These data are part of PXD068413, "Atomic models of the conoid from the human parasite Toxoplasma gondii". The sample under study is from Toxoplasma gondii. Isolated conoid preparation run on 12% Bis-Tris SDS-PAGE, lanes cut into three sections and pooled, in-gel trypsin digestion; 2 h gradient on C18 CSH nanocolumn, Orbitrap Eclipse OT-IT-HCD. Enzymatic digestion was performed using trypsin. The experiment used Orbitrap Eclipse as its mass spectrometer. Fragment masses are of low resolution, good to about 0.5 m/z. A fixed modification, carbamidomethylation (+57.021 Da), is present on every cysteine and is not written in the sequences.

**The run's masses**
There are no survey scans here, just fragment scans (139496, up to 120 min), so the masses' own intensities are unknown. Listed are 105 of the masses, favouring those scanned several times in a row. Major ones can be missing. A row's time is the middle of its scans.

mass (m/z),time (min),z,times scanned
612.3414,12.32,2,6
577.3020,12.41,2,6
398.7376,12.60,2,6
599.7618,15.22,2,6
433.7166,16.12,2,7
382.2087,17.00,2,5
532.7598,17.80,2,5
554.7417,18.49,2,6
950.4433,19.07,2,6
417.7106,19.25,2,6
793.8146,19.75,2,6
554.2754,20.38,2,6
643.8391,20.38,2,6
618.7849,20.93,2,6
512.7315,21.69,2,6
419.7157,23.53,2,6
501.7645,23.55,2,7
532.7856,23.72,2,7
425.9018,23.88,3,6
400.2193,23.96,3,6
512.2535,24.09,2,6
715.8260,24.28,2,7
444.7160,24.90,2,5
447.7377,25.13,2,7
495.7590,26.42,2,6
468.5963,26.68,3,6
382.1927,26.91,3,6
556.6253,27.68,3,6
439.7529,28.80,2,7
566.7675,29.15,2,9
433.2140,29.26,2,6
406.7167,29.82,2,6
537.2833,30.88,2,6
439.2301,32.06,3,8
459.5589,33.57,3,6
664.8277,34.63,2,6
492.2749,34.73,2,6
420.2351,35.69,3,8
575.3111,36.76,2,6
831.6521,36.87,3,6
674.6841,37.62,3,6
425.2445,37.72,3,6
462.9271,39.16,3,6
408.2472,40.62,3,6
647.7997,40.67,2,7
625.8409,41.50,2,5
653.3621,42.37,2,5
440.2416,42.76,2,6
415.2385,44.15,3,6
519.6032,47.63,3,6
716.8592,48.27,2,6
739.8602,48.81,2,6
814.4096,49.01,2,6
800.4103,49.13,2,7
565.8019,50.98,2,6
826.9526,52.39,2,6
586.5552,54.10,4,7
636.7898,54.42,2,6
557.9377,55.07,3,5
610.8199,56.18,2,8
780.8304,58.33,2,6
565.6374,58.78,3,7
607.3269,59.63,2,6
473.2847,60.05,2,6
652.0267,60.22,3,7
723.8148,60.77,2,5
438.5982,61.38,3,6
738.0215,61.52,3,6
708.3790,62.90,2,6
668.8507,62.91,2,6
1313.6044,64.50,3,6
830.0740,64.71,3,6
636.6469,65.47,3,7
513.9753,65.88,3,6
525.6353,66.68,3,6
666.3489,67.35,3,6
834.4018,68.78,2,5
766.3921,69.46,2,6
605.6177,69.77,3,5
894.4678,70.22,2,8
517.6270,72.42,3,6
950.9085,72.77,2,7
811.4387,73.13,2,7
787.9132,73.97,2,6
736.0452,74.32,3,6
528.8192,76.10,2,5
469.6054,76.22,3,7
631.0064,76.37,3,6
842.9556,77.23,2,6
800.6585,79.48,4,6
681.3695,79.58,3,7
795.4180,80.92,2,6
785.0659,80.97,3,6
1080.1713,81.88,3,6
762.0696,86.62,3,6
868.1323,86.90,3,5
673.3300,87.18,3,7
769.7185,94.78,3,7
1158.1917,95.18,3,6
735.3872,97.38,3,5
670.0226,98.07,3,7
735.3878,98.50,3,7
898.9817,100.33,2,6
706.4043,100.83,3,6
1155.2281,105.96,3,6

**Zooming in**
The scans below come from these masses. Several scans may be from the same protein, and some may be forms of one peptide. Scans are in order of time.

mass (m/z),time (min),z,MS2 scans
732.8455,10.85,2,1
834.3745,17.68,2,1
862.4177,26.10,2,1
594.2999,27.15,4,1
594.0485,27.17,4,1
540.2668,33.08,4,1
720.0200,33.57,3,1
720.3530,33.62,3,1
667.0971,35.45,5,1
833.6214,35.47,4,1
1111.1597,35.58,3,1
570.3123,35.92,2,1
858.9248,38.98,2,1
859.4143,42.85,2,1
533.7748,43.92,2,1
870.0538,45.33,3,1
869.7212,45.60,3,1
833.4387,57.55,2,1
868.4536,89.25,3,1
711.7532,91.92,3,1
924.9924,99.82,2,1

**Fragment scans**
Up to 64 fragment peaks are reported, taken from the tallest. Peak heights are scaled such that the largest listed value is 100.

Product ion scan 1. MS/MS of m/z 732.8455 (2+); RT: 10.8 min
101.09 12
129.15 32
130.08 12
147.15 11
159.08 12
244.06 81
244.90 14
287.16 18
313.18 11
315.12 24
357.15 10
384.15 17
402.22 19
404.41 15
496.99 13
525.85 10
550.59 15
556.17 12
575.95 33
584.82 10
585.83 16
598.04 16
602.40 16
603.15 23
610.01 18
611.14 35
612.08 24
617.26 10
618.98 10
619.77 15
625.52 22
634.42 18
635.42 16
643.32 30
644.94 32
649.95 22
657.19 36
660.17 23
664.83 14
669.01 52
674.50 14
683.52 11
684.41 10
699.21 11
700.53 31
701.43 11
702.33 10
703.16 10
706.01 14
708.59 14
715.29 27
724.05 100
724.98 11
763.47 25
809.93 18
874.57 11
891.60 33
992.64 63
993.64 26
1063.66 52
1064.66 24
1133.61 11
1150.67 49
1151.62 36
Interpretation: GADASATQETEKEK
Estimated probability: 99%
Protein: Uncharacterized protein (TGME49_295080, A0A125YZ30)
Peaks accounted for: 101.09 -> a2; 129.15 -> b2; 147.15 -> y1; 244.06 -> b3; 287.16 -> a4; 315.12 -> b4; 384.15 -> b5-H2O; 402.22 -> b5; 404.41 -> y3; 496.99 -> y8++; 575.95 -> y10++; 634.42 -> y5; 669.01 -> y12++; 724.05 -> parent-H2O++; 763.47 -> y6; 874.57 -> y7-NH3; 891.60 -> y7; 992.64 -> y8; 993.64 -> y8 iso1; 1063.66 -> y9; 1064.66 -> y9 iso1; 1133.61 -> y10-NH3; 1150.67 -> y10; 1151.62 -> y10 iso1

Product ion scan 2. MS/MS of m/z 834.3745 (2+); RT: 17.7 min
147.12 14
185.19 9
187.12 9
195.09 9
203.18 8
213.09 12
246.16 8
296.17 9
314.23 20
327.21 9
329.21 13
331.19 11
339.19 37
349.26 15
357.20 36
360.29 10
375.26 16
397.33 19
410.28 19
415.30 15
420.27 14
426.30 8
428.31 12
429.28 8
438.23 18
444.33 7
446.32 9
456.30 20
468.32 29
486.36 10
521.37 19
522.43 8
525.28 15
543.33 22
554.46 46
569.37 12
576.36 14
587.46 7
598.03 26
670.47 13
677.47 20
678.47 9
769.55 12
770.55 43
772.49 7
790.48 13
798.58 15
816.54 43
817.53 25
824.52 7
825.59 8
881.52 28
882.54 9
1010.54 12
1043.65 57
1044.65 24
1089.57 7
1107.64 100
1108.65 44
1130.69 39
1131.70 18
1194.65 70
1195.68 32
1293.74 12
Interpretation: ETGSVSPEGM(ox)TSENVK
Estimated probability: 99%
Protein: Uncharacterized protein (TGME49_295080, A0A125YZ30)
Peaks accounted for: 147.12 -> y1; 203.18 -> a2; 213.09 -> b2-H2O; 246.16 -> y2; 357.20 -> b4-H2O; 360.29 -> y3; 375.26 -> b4; 446.32 -> a5; 456.30 -> b5-H2O; 543.33 -> b6-H2O; 554.46 -> y10++; 576.36 -> y5; 598.03 -> y11++; 677.47 -> y6; 678.47 -> y6 iso1; 769.55 -> b8-H2O; 824.52 -> y7; 825.59 -> parent-H2O++; 881.52 -> y8; 882.54 -> y8 iso1; 1010.54 -> y9; 1089.57 -> y10-H2O; 1107.64 -> y10; 1108.65 -> y10 iso1; 1194.65 -> y11; 1195.68 -> y11 iso1; 1293.74 -> y12

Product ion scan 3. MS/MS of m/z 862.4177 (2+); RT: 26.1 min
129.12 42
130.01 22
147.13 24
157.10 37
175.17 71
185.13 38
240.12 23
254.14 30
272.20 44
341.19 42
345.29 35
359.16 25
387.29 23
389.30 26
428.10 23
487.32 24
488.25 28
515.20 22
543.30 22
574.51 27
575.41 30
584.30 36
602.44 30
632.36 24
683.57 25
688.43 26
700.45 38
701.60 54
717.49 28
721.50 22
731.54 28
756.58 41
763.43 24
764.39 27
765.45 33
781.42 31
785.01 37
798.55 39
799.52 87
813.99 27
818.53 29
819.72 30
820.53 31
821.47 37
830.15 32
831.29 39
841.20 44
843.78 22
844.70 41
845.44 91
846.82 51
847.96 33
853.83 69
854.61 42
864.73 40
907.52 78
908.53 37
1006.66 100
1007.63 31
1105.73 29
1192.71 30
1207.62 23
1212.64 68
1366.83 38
Interpretation: RTQESDLTTFGESPR
Estimated probability: 95%
Protein: GMC oxidoreductase (TGME49_244850, S8FAC2)
Peaks accounted for: 129.12 -> a1; 157.10 -> y1-H2O; 175.17 -> y1; 240.12 -> b2-H2O; 254.14 -> y2-H2O; 272.20 -> y2; 359.16 -> y3; 487.32 -> a4; 488.25 -> y4; 515.20 -> b4; 584.30 -> b5-H2O; 602.44 -> b5; 683.57 -> b12++; 717.49 -> b6; 853.83 -> parent-H2O++

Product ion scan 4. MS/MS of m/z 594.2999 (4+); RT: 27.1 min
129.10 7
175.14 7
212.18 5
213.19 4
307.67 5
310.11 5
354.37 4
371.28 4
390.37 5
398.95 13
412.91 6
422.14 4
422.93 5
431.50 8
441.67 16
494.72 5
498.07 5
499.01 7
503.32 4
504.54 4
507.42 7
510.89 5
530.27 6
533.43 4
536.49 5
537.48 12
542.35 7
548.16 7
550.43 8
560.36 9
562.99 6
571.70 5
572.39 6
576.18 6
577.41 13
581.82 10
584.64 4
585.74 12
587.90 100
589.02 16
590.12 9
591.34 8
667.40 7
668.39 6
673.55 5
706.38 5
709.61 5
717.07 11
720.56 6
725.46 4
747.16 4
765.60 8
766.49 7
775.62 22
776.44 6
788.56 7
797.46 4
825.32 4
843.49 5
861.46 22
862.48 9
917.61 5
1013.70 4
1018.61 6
Interpretation: SKRPQQVGGGSDYGLHDGYPVR selected as M+1
Estimated probability: 99%
Protein: Transmembrane protein (TGME49_237230, S8G4M3)
Peaks accounted for: 175.14 -> y1; 371.28 -> y3; 441.67 -> b8++; 706.38 -> y6; 725.46 -> b6; 775.62 -> y15++; 843.49 -> y7

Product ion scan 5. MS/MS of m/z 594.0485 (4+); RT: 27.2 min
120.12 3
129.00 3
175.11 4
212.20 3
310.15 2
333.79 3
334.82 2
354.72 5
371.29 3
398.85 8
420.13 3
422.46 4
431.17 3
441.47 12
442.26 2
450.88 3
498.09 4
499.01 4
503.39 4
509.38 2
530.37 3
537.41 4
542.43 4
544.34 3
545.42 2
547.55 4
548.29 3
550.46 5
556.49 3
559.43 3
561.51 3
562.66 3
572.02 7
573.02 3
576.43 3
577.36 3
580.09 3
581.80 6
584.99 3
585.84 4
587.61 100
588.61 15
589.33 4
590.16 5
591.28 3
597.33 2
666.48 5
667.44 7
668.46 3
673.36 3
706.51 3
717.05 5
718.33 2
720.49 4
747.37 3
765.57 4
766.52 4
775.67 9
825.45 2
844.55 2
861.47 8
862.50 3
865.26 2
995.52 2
Interpretation: SKRPQQVGGGSDYGLHDGYPVR
Estimated probability: 99%
Protein: Transmembrane protein (TGME49_237230, S8G4M3)
Peaks accounted for: 175.11 -> y1; 371.29 -> y3; 441.47 -> b8++; 597.33 -> b5; 718.33 -> y13++; 775.67 -> y15++

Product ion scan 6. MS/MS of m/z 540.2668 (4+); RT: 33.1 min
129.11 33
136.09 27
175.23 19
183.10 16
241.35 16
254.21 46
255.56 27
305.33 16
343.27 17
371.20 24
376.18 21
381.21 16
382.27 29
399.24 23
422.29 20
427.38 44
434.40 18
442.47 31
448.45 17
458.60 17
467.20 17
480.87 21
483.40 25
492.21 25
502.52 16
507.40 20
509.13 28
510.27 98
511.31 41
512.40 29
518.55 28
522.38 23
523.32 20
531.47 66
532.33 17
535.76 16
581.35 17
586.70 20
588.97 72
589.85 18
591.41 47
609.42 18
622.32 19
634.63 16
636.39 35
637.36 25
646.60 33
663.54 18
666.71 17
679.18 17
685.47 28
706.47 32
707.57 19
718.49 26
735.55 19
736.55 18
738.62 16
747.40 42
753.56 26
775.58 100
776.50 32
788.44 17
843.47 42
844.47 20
Relative to scan 5, the neutral mass is about 215.13 Da lighter. Recurring here: scan 5's y1, y3 and y15++. Shifted by that mass: scan 5's b5 to 382.27 (b3 here).
Interpretation: RPQQVGGGSDYGLHDGYPVR
Estimated probability: 99%
Protein: Transmembrane protein (TGME49_237230, S8G4M3)
Peaks accounted for: 129.11 -> a1; 136.09 -> immonium Y; 175.23 -> y1; 254.21 -> b2; 305.33 -> b5++; 371.20 -> y3; 382.27 -> b3; 422.29 -> y7++; 434.40 -> b9++; 507.40 -> y9++; 510.27 -> b4; 511.31 -> b4 iso1; 581.35 -> a5; 588.97 -> y10++; 591.41 -> y5; 609.42 -> b5; 646.60 -> y11++; 706.47 -> y6; 707.57 -> y6 iso1; 775.58 -> y15++; 843.47 -> y7; 844.47 -> y7 iso1

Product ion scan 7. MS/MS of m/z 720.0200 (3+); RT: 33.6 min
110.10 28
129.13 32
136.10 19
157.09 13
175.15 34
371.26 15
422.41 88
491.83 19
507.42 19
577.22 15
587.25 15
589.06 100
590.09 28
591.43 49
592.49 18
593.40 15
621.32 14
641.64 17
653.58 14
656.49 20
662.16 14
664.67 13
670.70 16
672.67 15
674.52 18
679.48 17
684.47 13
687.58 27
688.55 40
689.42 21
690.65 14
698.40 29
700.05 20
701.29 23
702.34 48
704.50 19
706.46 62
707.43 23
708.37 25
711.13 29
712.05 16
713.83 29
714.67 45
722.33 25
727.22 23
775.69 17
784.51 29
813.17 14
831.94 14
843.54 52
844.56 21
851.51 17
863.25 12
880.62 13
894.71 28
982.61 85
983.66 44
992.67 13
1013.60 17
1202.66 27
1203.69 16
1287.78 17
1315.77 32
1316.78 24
Same neutral mass as scan 6, in a different charge state and at about the same time. Shared peaks include that scan's y1, y3, y5, y6, y7, y7++, y9++ and y10++.
Interpretation: RPQQVGGGSDYGLHDGYPVR
Estimated probability: 99%
Protein: Transmembrane protein (TGME49_237230, S8G4M3)
Peaks accounted for: 110.10 -> immonium H; 129.13 -> a1; 136.10 -> immonium Y; 175.15 -> y1; 371.26 -> y3; 422.41 -> y7++; 491.83 -> b10++; 507.42 -> y9++; 589.06 -> y10++; 591.43 -> y5; 592.49 -> y5 iso1; 706.46 -> y6; 707.43 -> y6 iso1; 727.22 -> b14++; 775.69 -> y15++ or b15-H2O++; 784.51 -> b15++; 813.17 -> b16++; 843.54 -> y7; 844.56 -> y7 iso1; 894.71 -> b17++; 982.61 -> b10; 983.66 -> b10 iso1; 992.67 -> b19++ or y19-H2O++; 1013.60 -> y9; 1202.66 -> b12; 1203.69 -> b12 iso1; 1315.77 -> b13; 1316.78 -> b13 iso1

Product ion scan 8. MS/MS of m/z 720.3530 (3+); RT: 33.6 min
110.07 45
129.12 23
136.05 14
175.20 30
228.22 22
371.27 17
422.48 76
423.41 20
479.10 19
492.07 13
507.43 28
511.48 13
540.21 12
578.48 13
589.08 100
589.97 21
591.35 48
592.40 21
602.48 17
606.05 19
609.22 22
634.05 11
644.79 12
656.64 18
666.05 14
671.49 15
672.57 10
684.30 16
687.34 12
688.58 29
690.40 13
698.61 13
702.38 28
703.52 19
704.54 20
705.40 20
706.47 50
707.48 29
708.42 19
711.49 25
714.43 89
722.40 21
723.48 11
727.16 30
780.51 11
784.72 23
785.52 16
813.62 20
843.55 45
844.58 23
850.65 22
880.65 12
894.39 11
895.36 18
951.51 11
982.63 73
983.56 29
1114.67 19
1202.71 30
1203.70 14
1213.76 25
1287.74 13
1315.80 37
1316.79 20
Interpretation: RPQQVGGGSDYGLHDGYPVR selected as M+1
Estimated probability: 99%
Protein: Transmembrane protein (TGME49_237230, S8G4M3)
Peaks accounted for: 110.07 -> immonium H; 136.05 -> immonium Y; 175.20 -> y1; 371.27 -> y3; 422.48 -> y7++; 492.07 -> b10++; 507.43 -> y9++; 589.08 -> y10++; 591.35 -> y5; 706.47 -> y6; 707.48 -> y6 iso1; 714.43 -> parent-H2O+++; 727.16 -> b14++; 780.51 -> b8; 784.72 -> b15++; 843.55 -> y7; 844.58 -> y7 iso1; 894.39 -> b17++; 982.63 -> b10; 983.56 -> b10 iso1; 1202.71 -> b12; 1203.70 -> b12 iso1; 1315.80 -> b13; 1316.79 -> b13 iso1

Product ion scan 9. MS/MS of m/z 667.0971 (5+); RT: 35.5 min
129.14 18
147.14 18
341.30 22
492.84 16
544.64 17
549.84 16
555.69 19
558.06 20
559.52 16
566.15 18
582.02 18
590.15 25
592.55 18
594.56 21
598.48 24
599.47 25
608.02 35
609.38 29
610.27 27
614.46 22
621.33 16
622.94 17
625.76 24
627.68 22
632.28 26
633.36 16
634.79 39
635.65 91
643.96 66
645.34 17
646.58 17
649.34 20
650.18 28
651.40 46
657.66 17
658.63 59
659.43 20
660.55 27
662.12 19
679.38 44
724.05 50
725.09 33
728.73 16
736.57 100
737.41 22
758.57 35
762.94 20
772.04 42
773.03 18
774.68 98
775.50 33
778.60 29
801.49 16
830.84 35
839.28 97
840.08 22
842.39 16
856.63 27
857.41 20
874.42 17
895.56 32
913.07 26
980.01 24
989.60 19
Interpretation: HSQEDKASDDTAADALETNDSSDNYGPRPPK
Estimated probability: 99%
Protein: Transmembrane protein (TGME49_237230, S8G4M3)
Peaks accounted for: 129.14 -> y1-H2O; 147.14 -> y1; 341.30 -> y3; 594.56 -> y5; 608.02 -> b11++; 609.38 -> y11++; 651.40 -> y6; 724.05 -> y13++; 736.57 -> b14++; 762.94 -> b15-H2O++; 772.04 -> b15++; 774.68 -> y14++; 839.28 -> y15++; 895.56 -> y16++

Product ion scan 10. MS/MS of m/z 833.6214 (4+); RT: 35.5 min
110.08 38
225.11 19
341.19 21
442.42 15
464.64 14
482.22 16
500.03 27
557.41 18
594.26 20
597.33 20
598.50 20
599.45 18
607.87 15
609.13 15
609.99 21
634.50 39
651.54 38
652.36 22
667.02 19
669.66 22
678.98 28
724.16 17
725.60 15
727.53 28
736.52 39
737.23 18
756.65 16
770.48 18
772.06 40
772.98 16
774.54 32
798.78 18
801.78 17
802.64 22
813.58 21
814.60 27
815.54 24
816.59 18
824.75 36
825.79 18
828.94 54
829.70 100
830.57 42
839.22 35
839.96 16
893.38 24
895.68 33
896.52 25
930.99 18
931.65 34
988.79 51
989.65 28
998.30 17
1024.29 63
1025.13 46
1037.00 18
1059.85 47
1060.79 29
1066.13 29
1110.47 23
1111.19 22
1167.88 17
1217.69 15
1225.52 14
The same neutral mass as scan 9, at another charge and at about the same time. The peaks in common include scan 9's b14++, b15++, y3, y5, y6, y14++, y15++ and y16++.
Interpretation: HSQEDKASDDTAADALETNDSSDNYGPRPPK
Estimated probability: 99%
Protein: Transmembrane protein (TGME49_237230, S8G4M3)
Peaks accounted for: 110.08 -> immonium H; 225.11 -> b2; 341.19 -> y3; 442.42 -> b8++; 482.22 -> b4; 500.03 -> b9++; 557.41 -> b10++; 594.26 -> y5; 597.33 -> b5; 607.87 -> b11++; 651.54 -> y6; 667.02 -> y12++; 678.98 -> b13++; 736.52 -> b14++; 772.06 -> b15++; 774.54 -> y14++; 814.60 -> y7; 839.22 -> y15++; 893.38 -> b17++; 895.68 -> y16++; 930.99 -> y17++; 988.79 -> y18++; 998.30 -> b9; 1024.29 -> y19++; 1059.85 -> y20++; 1110.47 -> y21++; 1167.88 -> y22++; 1217.69 -> y11; 1225.52 -> y23++

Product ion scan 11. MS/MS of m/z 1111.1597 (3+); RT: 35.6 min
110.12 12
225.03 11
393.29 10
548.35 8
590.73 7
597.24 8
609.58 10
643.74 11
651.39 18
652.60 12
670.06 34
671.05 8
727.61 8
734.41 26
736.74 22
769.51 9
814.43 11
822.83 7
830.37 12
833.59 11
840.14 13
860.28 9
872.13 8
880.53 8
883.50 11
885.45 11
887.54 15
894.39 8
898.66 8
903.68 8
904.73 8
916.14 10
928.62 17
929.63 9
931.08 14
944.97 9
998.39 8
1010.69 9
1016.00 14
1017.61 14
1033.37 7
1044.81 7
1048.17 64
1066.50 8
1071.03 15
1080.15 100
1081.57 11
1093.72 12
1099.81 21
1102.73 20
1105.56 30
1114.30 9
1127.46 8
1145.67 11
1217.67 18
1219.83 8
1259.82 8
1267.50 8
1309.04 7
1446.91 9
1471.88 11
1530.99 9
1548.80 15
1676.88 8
The same neutral mass as scan 10, in a different charge state and at about the same time. The peaks in common include that scan's b2, b5, b9, b14++, y6, y7, y11 and y17++.
Interpretation: HSQEDKASDDTAADALETNDSSDNYGPRPPK
Estimated probability: 90%
Protein: Transmembrane protein (TGME49_237230, S8G4M3)
Peaks accounted for: 110.12 -> immonium H; 225.03 -> b2; 548.35 -> b10-H2O++; 597.24 -> b5; 609.58 -> y11++; 643.74 -> b12++; 651.39 -> y6; 670.06 -> b13-H2O++; 736.74 -> b14++; 814.43 -> y7; 840.14 -> b24+++ or y24-H2O+++; 883.50 -> b8; 928.62 -> y8; 929.63 -> y8 iso1; 931.08 -> y17++; 998.39 -> b9; 1105.56 -> parent-H2O+++; 1217.67 -> y11; 1259.82 -> b24++ or y24-H2O++; 1267.50 -> b12-H2O; 1446.91 -> y13; 1676.88 -> y15

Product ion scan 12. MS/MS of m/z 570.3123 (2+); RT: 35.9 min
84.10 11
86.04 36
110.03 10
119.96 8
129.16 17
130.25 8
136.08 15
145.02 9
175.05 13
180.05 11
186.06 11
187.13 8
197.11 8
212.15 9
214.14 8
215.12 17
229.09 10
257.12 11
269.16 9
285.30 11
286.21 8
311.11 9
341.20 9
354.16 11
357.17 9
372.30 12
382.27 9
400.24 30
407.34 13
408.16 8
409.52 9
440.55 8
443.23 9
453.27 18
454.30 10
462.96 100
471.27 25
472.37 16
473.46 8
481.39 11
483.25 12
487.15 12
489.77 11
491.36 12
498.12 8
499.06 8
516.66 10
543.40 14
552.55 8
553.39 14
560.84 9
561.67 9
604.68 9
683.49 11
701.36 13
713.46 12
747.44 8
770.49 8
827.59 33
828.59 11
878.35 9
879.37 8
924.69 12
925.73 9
Interpretation: SGAPGGGLAPSLR
Estimated probability: 98%
Protein: 6-pyruvoyltetrahydropterin synthase (TGME49_305800, A0A125YHD9)
Peaks accounted for: 86.04 -> immonium L/I; 145.02 -> b2; 175.05 -> y1; 285.30 -> a4; 462.96 -> y10++; 472.37 -> y4; 543.40 -> y5; 561.67 -> parent-H2O++; 713.46 -> y7; 747.44 -> b10-H2O; 770.49 -> y8; 827.59 -> y9; 828.59 -> y9 iso1; 924.69 -> y10

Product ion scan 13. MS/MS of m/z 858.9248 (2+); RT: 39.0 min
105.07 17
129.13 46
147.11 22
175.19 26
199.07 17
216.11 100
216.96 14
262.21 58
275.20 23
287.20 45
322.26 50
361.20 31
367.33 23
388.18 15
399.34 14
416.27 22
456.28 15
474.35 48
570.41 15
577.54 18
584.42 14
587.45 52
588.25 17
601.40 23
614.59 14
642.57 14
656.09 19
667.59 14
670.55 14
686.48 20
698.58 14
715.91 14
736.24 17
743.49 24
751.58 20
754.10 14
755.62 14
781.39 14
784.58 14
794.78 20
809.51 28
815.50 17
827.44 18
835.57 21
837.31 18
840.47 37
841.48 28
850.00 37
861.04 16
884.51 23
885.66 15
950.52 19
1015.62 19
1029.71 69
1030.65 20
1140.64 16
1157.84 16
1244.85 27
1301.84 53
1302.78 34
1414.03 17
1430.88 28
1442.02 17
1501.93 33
Interpretation: SQAEGSQGDNGVLLVDK
Estimated probability: 99%
Protein: Uncharacterized protein (TGME49_295080, A0A125YZ30)
Peaks accounted for: 129.13 -> y1-H2O; 147.11 -> y1; 199.07 -> b2-NH3; 216.11 -> b2; 262.21 -> y2; 287.20 -> b3; 361.20 -> y3; 388.18 -> a4; 399.34 -> b4-NH3; 416.27 -> b4; 456.28 -> b5-NH3; 474.35 -> y4; 570.41 -> y5-NH3 or y11-H2O++; 587.45 -> y5; 588.25 -> y5 iso1; 686.48 -> y6; 715.91 -> y14++; 743.49 -> y7; 751.58 -> y15++; 815.50 -> y16++; 850.00 -> parent-H2O++; 1029.71 -> y10; 1030.65 -> y10 iso1; 1140.64 -> y11-NH3; 1157.84 -> y11; 1244.85 -> y12; 1301.84 -> y13; 1302.78 -> y13 iso1; 1430.88 -> y14; 1501.93 -> y15

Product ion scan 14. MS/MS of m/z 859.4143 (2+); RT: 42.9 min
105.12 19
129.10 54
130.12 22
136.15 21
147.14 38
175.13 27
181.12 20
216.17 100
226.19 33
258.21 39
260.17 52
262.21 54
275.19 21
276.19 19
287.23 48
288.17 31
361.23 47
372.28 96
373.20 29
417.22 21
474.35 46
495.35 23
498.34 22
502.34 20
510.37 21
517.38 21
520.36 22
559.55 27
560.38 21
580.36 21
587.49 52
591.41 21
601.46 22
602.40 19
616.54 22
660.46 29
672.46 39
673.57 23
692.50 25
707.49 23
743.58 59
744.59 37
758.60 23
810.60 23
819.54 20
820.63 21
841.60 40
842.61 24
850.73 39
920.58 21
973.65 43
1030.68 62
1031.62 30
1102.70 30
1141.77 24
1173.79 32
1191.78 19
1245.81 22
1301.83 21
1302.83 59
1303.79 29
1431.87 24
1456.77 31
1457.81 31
Against scan 13, this peptide measures about 0.98 Da heavier. Shared peaks include that scan's b2, b3, y1, y2, y3, y4, y5 and y7.
Interpretation: SQAEGSQGDN(deam)GVLLVDK
Estimated probability: 95%
Protein: Uncharacterized protein (TGME49_295080, A0A125YZ30)
Peaks accounted for: 129.10 -> y1-H2O; 147.14 -> y1; 216.17 -> b2; 262.21 -> y2; 287.23 -> b3; 361.23 -> y3; 474.35 -> y4; 587.49 -> y5; 660.46 -> a7; 707.49 -> y14-H2O++; 743.58 -> y7; 850.73 -> parent-H2O++; 973.65 -> y9; 1030.68 -> y10; 1031.62 -> y10 iso1; 1245.81 -> y12; 1302.83 -> y13; 1303.79 -> y13 iso1; 1431.87 -> y14; 1456.77 -> b15; 1457.81 -> b15 iso1

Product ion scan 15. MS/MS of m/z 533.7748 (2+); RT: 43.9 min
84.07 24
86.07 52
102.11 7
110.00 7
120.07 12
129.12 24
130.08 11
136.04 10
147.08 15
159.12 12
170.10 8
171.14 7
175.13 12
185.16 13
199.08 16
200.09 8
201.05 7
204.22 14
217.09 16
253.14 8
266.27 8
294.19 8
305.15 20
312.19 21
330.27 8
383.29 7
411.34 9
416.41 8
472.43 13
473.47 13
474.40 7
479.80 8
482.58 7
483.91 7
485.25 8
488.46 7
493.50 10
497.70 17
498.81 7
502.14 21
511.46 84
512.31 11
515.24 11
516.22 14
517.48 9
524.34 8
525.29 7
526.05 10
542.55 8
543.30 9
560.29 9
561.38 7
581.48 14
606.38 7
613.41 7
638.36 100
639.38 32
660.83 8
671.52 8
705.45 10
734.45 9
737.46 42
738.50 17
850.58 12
Interpretation: ESLVGFETGK
Estimated probability: 99%
Protein: Transmembrane protein (TGME49_237230, S8G4M3)
Peaks accounted for: 86.07 -> immonium L/I; 102.11 -> a1; 120.07 -> immonium F; 129.12 -> y1-H2O; 147.08 -> y1; 199.08 -> b2-H2O; 204.22 -> y2; 217.09 -> b2; 305.15 -> y3; 312.19 -> b3-H2O; 330.27 -> b3; 411.34 -> b4-H2O; 581.48 -> y5; 638.36 -> y6; 639.38 -> y6 iso1; 737.46 -> y7; 738.50 -> y7 iso1; 850.58 -> y8

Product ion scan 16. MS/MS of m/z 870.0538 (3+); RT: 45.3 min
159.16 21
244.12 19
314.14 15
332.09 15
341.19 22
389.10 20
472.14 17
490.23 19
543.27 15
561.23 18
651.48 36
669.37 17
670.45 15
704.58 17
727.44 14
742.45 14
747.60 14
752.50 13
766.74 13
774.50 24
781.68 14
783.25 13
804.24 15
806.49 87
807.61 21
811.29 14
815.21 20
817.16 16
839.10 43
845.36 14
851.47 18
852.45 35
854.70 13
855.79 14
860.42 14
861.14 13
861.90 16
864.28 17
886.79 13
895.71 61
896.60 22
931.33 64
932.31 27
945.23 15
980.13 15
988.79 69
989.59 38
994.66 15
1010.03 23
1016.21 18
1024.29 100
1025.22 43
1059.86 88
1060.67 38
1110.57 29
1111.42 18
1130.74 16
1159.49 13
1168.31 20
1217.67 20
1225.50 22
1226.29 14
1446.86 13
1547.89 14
Interpretation: ASDDTAADALETNDSSDNYGPRPPK selected as M+1
Estimated probability: 95%
Protein: Transmembrane protein (TGME49_237230, S8G4M3)
Peaks accounted for: 159.16 -> b2; 244.12 -> y2; 341.19 -> y3; 389.10 -> b4; 472.14 -> b5-H2O; 490.23 -> b5; 543.27 -> b6-H2O; 561.23 -> b6; 651.48 -> y6; 774.50 -> y14++; 783.25 -> b16++; 817.16 -> y23+++; 839.10 -> y15++; 895.71 -> y16++; 931.33 -> y17++ or b10; 988.79 -> y18++; 1024.29 -> y19++; 1059.86 -> y20++; 1130.74 -> y10; 1217.67 -> y11; 1225.50 -> y23++; 1446.86 -> y13; 1547.89 -> y14

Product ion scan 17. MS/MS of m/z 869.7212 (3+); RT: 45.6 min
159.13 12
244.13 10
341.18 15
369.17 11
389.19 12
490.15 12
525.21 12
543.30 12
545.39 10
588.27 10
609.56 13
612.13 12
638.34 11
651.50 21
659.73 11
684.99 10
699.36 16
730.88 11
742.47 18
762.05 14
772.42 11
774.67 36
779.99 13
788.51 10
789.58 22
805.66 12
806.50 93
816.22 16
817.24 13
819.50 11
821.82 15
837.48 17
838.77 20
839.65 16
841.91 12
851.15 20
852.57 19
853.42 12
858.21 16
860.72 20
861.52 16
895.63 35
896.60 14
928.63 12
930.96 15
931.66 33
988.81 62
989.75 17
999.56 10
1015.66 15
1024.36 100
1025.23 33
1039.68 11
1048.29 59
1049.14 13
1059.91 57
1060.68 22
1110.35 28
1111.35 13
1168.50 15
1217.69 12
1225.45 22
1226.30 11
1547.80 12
Relative to scan 9, this peptide measures about 724.31 Da lighter. The peaks in common include that scan's y3, y6, y11++, y14++ and y16++.
Interpretation: ASDDTAADALETNDSSDNYGPRPPK
Estimated probability: 99%
Protein: Transmembrane protein (TGME49_237230, S8G4M3)
Peaks accounted for: 159.13 -> b2; 244.13 -> y2; 341.18 -> y3; 389.19 -> b4; 543.30 -> b6-H2O; 609.56 -> y11++; 638.34 -> b13++; 651.50 -> y6; 659.73 -> y18+++; 774.67 -> y14++; 895.63 -> y16++; 928.63 -> y8; 930.96 -> y17++; 988.81 -> y18++; 1024.36 -> y19++; 1059.91 -> y20++; 1110.35 -> y21++; 1217.69 -> y11; 1225.45 -> y23++; 1547.80 -> y14

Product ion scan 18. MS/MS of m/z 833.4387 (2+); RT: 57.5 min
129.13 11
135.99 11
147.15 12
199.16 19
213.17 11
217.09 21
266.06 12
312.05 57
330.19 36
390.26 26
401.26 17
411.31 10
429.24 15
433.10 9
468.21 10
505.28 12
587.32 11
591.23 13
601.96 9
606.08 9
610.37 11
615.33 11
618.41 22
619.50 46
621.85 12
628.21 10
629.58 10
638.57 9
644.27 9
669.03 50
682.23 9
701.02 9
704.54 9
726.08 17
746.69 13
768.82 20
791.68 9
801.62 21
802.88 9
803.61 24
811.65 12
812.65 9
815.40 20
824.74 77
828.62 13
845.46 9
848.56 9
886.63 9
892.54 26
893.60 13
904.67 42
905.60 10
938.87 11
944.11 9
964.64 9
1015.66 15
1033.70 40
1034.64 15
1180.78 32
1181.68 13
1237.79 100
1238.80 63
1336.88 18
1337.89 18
Compared with scan 15, this peptide measures about 599.33 Da heavier. Shared peaks include that scan's b2, b3 and y1. Moved by the same mass: that scan's y2 to 803.61 (y8 here), y3 to 904.67 (y9 here), y5 to 1180.78 (y11 here), y6 to 1237.79 (y12 here), y7 to 1336.88 (y13 here).
Interpretation: ESLVGFETGKLDSGVK
Estimated probability: 99%
Protein: Transmembrane protein (TGME49_237230, S8G4M3)
Peaks accounted for: 147.15 -> y1; 199.16 -> b2-H2O; 217.09 -> b2; 330.19 -> b3; 390.26 -> y4; 411.31 -> b4-H2O; 429.24 -> b4; 505.28 -> y5; 591.23 -> y11++; 618.41 -> y6; 619.50 -> y12++; 669.03 -> y13++; 746.69 -> y7; 803.61 -> y8; 824.74 -> parent-H2O++; 845.46 -> b8-H2O; 886.63 -> y9-H2O; 892.54 -> a9; 904.67 -> y9; 905.60 -> y9 iso1; 1015.66 -> y10-H2O; 1033.70 -> y10; 1034.64 -> y10 iso1; 1180.78 -> y11; 1181.68 -> y11 iso1; 1237.79 -> y12; 1238.80 -> y12 iso1; 1336.88 -> y13; 1337.89 -> y13 iso1

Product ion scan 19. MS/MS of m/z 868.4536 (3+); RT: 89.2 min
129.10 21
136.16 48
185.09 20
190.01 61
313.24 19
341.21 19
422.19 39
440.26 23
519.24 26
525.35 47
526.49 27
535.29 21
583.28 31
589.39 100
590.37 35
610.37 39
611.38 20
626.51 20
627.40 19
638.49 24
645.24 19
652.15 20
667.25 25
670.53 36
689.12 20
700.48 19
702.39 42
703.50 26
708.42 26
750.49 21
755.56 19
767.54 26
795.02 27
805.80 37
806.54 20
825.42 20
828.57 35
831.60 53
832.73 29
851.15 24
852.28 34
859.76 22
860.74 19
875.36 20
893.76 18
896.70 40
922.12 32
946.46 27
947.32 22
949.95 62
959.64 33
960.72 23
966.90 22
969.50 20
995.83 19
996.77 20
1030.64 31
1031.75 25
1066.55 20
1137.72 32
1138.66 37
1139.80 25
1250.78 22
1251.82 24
Interpretation: AIGVVGGLVQGTSEAAYAQELPGLM(ox)R
Estimated probability: 90%
Protein: HEAT repeat-containing protein (TGME49_231600, A0A125YHR2)
Peaks accounted for: 136.16 -> immonium Y; 185.09 -> b2; 341.21 -> b4; 589.39 -> y5; 590.37 -> y5 iso1; 670.53 -> b15++; 702.39 -> y6; 767.54 -> y14-H2O++; 831.60 -> y7; 832.73 -> y7 iso1; 959.64 -> y8; 960.72 -> y8 iso1; 1030.64 -> y9; 1031.75 -> y9 iso1; 1250.78 -> b14-H2O

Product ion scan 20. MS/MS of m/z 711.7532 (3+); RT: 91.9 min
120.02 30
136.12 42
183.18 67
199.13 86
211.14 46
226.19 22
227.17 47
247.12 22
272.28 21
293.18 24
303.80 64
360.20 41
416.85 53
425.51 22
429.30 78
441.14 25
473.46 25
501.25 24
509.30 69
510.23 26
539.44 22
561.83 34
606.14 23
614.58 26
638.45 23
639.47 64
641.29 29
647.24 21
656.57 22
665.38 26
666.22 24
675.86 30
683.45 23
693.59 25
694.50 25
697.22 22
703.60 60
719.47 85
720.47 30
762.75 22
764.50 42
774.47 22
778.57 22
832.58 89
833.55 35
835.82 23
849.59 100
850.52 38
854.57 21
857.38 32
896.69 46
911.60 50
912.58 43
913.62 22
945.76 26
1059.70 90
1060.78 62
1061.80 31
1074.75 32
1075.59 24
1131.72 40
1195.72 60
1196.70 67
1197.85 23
Interpretation: HASAAAPLLLEPLPLPLPQGK
Estimated probability: 90%
Protein: Transmembrane protein (TGME49_205160, S8F8U4)
Peaks accounted for: 303.80 -> b7++; 360.20 -> b8++; 416.85 -> b9++; 425.51 -> y8++; 429.30 -> y4; 473.46 -> b10++; 509.30 -> b6; 510.23 -> b6 iso1; 639.47 -> y6; 719.47 -> b8; 720.47 -> b8 iso1; 764.50 -> y14++; 832.58 -> b9; 833.55 -> b9 iso1; 849.59 -> y8; 850.52 -> y8 iso1; 1059.70 -> y10; 1060.78 -> y10 iso1; 1074.75 -> b11; 1075.59 -> b11 iso1

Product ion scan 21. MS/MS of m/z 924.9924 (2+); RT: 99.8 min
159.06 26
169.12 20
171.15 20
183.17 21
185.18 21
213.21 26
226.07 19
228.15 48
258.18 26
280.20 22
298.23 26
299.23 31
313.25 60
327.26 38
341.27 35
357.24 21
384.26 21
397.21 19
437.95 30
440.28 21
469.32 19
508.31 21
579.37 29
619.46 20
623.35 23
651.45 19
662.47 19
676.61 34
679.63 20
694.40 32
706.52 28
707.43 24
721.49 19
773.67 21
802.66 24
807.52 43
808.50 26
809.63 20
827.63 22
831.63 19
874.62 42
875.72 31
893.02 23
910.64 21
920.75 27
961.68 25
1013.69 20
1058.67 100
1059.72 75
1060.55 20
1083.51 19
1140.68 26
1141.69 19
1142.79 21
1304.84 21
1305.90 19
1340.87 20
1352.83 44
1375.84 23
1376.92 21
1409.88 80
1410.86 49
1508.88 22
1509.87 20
Interpretation: IGGIVGPDGYILDFGDIK
Estimated probability: 99%
Protein: 6-pyruvoyltetrahydropterin synthase (TGME49_305800, A0A125YHD9)
Peaks accounted for: 171.15 -> b2; 228.15 -> b3; 341.27 -> b4; 357.24 -> y3-H2O; 440.28 -> b5; 469.32 -> a6; 579.37 -> y5; 694.40 -> y6; 802.66 -> y15-H2O++; 807.52 -> y7; 808.50 -> y7 iso1; 1083.51 -> y9; 1140.68 -> y10; 1141.69 -> y10 iso1; 1352.83 -> y12; 1409.88 -> y13; 1410.86 -> y13 iso1; 1508.88 -> y14; 1509.87 -> y14 iso1

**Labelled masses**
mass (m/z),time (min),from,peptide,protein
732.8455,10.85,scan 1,GADASATQETEKEK,Uncharacterized protein (A0A125YZ30)
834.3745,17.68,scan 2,ETGSVSPEGM(ox)TSENVK,Uncharacterized protein (A0A125YZ30)
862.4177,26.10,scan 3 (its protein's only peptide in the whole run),RTQESDLTTFGESPR,GMC oxidoreductase (S8FAC2) (rests on one peptide)
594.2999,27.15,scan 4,SKRPQQVGGGSDYGLHDGYPVR selected as M+1,Transmembrane protein (S8G4M3)
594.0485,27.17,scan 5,SKRPQQVGGGSDYGLHDGYPVR,Transmembrane protein (S8G4M3)
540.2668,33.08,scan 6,RPQQVGGGSDYGLHDGYPVR,Transmembrane protein (S8G4M3)
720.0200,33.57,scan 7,RPQQVGGGSDYGLHDGYPVR,Transmembrane protein (S8G4M3)
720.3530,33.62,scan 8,RPQQVGGGSDYGLHDGYPVR selected as M+1,Transmembrane protein (S8G4M3)
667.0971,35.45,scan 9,HSQEDKASDDTAADALETNDSSDNYGPRPPK,Transmembrane protein (S8G4M3)
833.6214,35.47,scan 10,HSQEDKASDDTAADALETNDSSDNYGPRPPK,Transmembrane protein (S8G4M3)
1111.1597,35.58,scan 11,HSQEDKASDDTAADALETNDSSDNYGPRPPK,Transmembrane protein (S8G4M3)
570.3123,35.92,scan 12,SGAPGGGLAPSLR,6-pyruvoyltetrahydropterin synthase (A0A125YHD9)
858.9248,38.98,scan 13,SQAEGSQGDNGVLLVDK,Uncharacterized protein (A0A125YZ30)
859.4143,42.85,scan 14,SQAEGSQGDN(deam)GVLLVDK,Uncharacterized protein (A0A125YZ30)
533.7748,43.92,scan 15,ESLVGFETGK,Transmembrane protein (S8G4M3)
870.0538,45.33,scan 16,ASDDTAADALETNDSSDNYGPRPPK selected as M+1,Transmembrane protein (S8G4M3)
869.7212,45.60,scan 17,ASDDTAADALETNDSSDNYGPRPPK,Transmembrane protein (S8G4M3)
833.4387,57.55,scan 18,ESLVGFETGKLDSGVK,Transmembrane protein (S8G4M3)
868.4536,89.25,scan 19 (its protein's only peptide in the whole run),AIGVVGGLVQGTSEAAYAQELPGLM(ox)R,HEAT repeat-containing protein (A0A125YHR2) (rests on one peptide)
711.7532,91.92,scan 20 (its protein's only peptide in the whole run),HASAAAPLLLEPLPLPLPQGK,Transmembrane protein (S8F8U4) (rests on one peptide)
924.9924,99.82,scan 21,IGGIVGPDGYILDFGDIK,6-pyruvoyltetrahydropterin synthase (A0A125YHD9)

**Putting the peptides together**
- Scans 1, 2, 13 and 14: 3 peptides of Uncharacterized protein (TGME49_295080, A0A125YZ30). These scans cover residues 121-134 and 147-179 of its 232 residues.
- Scans 4, 5, 6, 7, 8, 9, 10, 11, 15, 16, 17 and 18: 6 peptides of Transmembrane protein (TGME49_237230, S8G4M3). These scans cover residues 5-51 and 105-126 of its 213 residues.
- Scans 12 and 21: 2 peptides of 6-pyruvoyltetrahydropterin synthase (TGME49_305800, A0A125YHD9). These scans cover residues 41-53 and 353-370 of its 475 residues.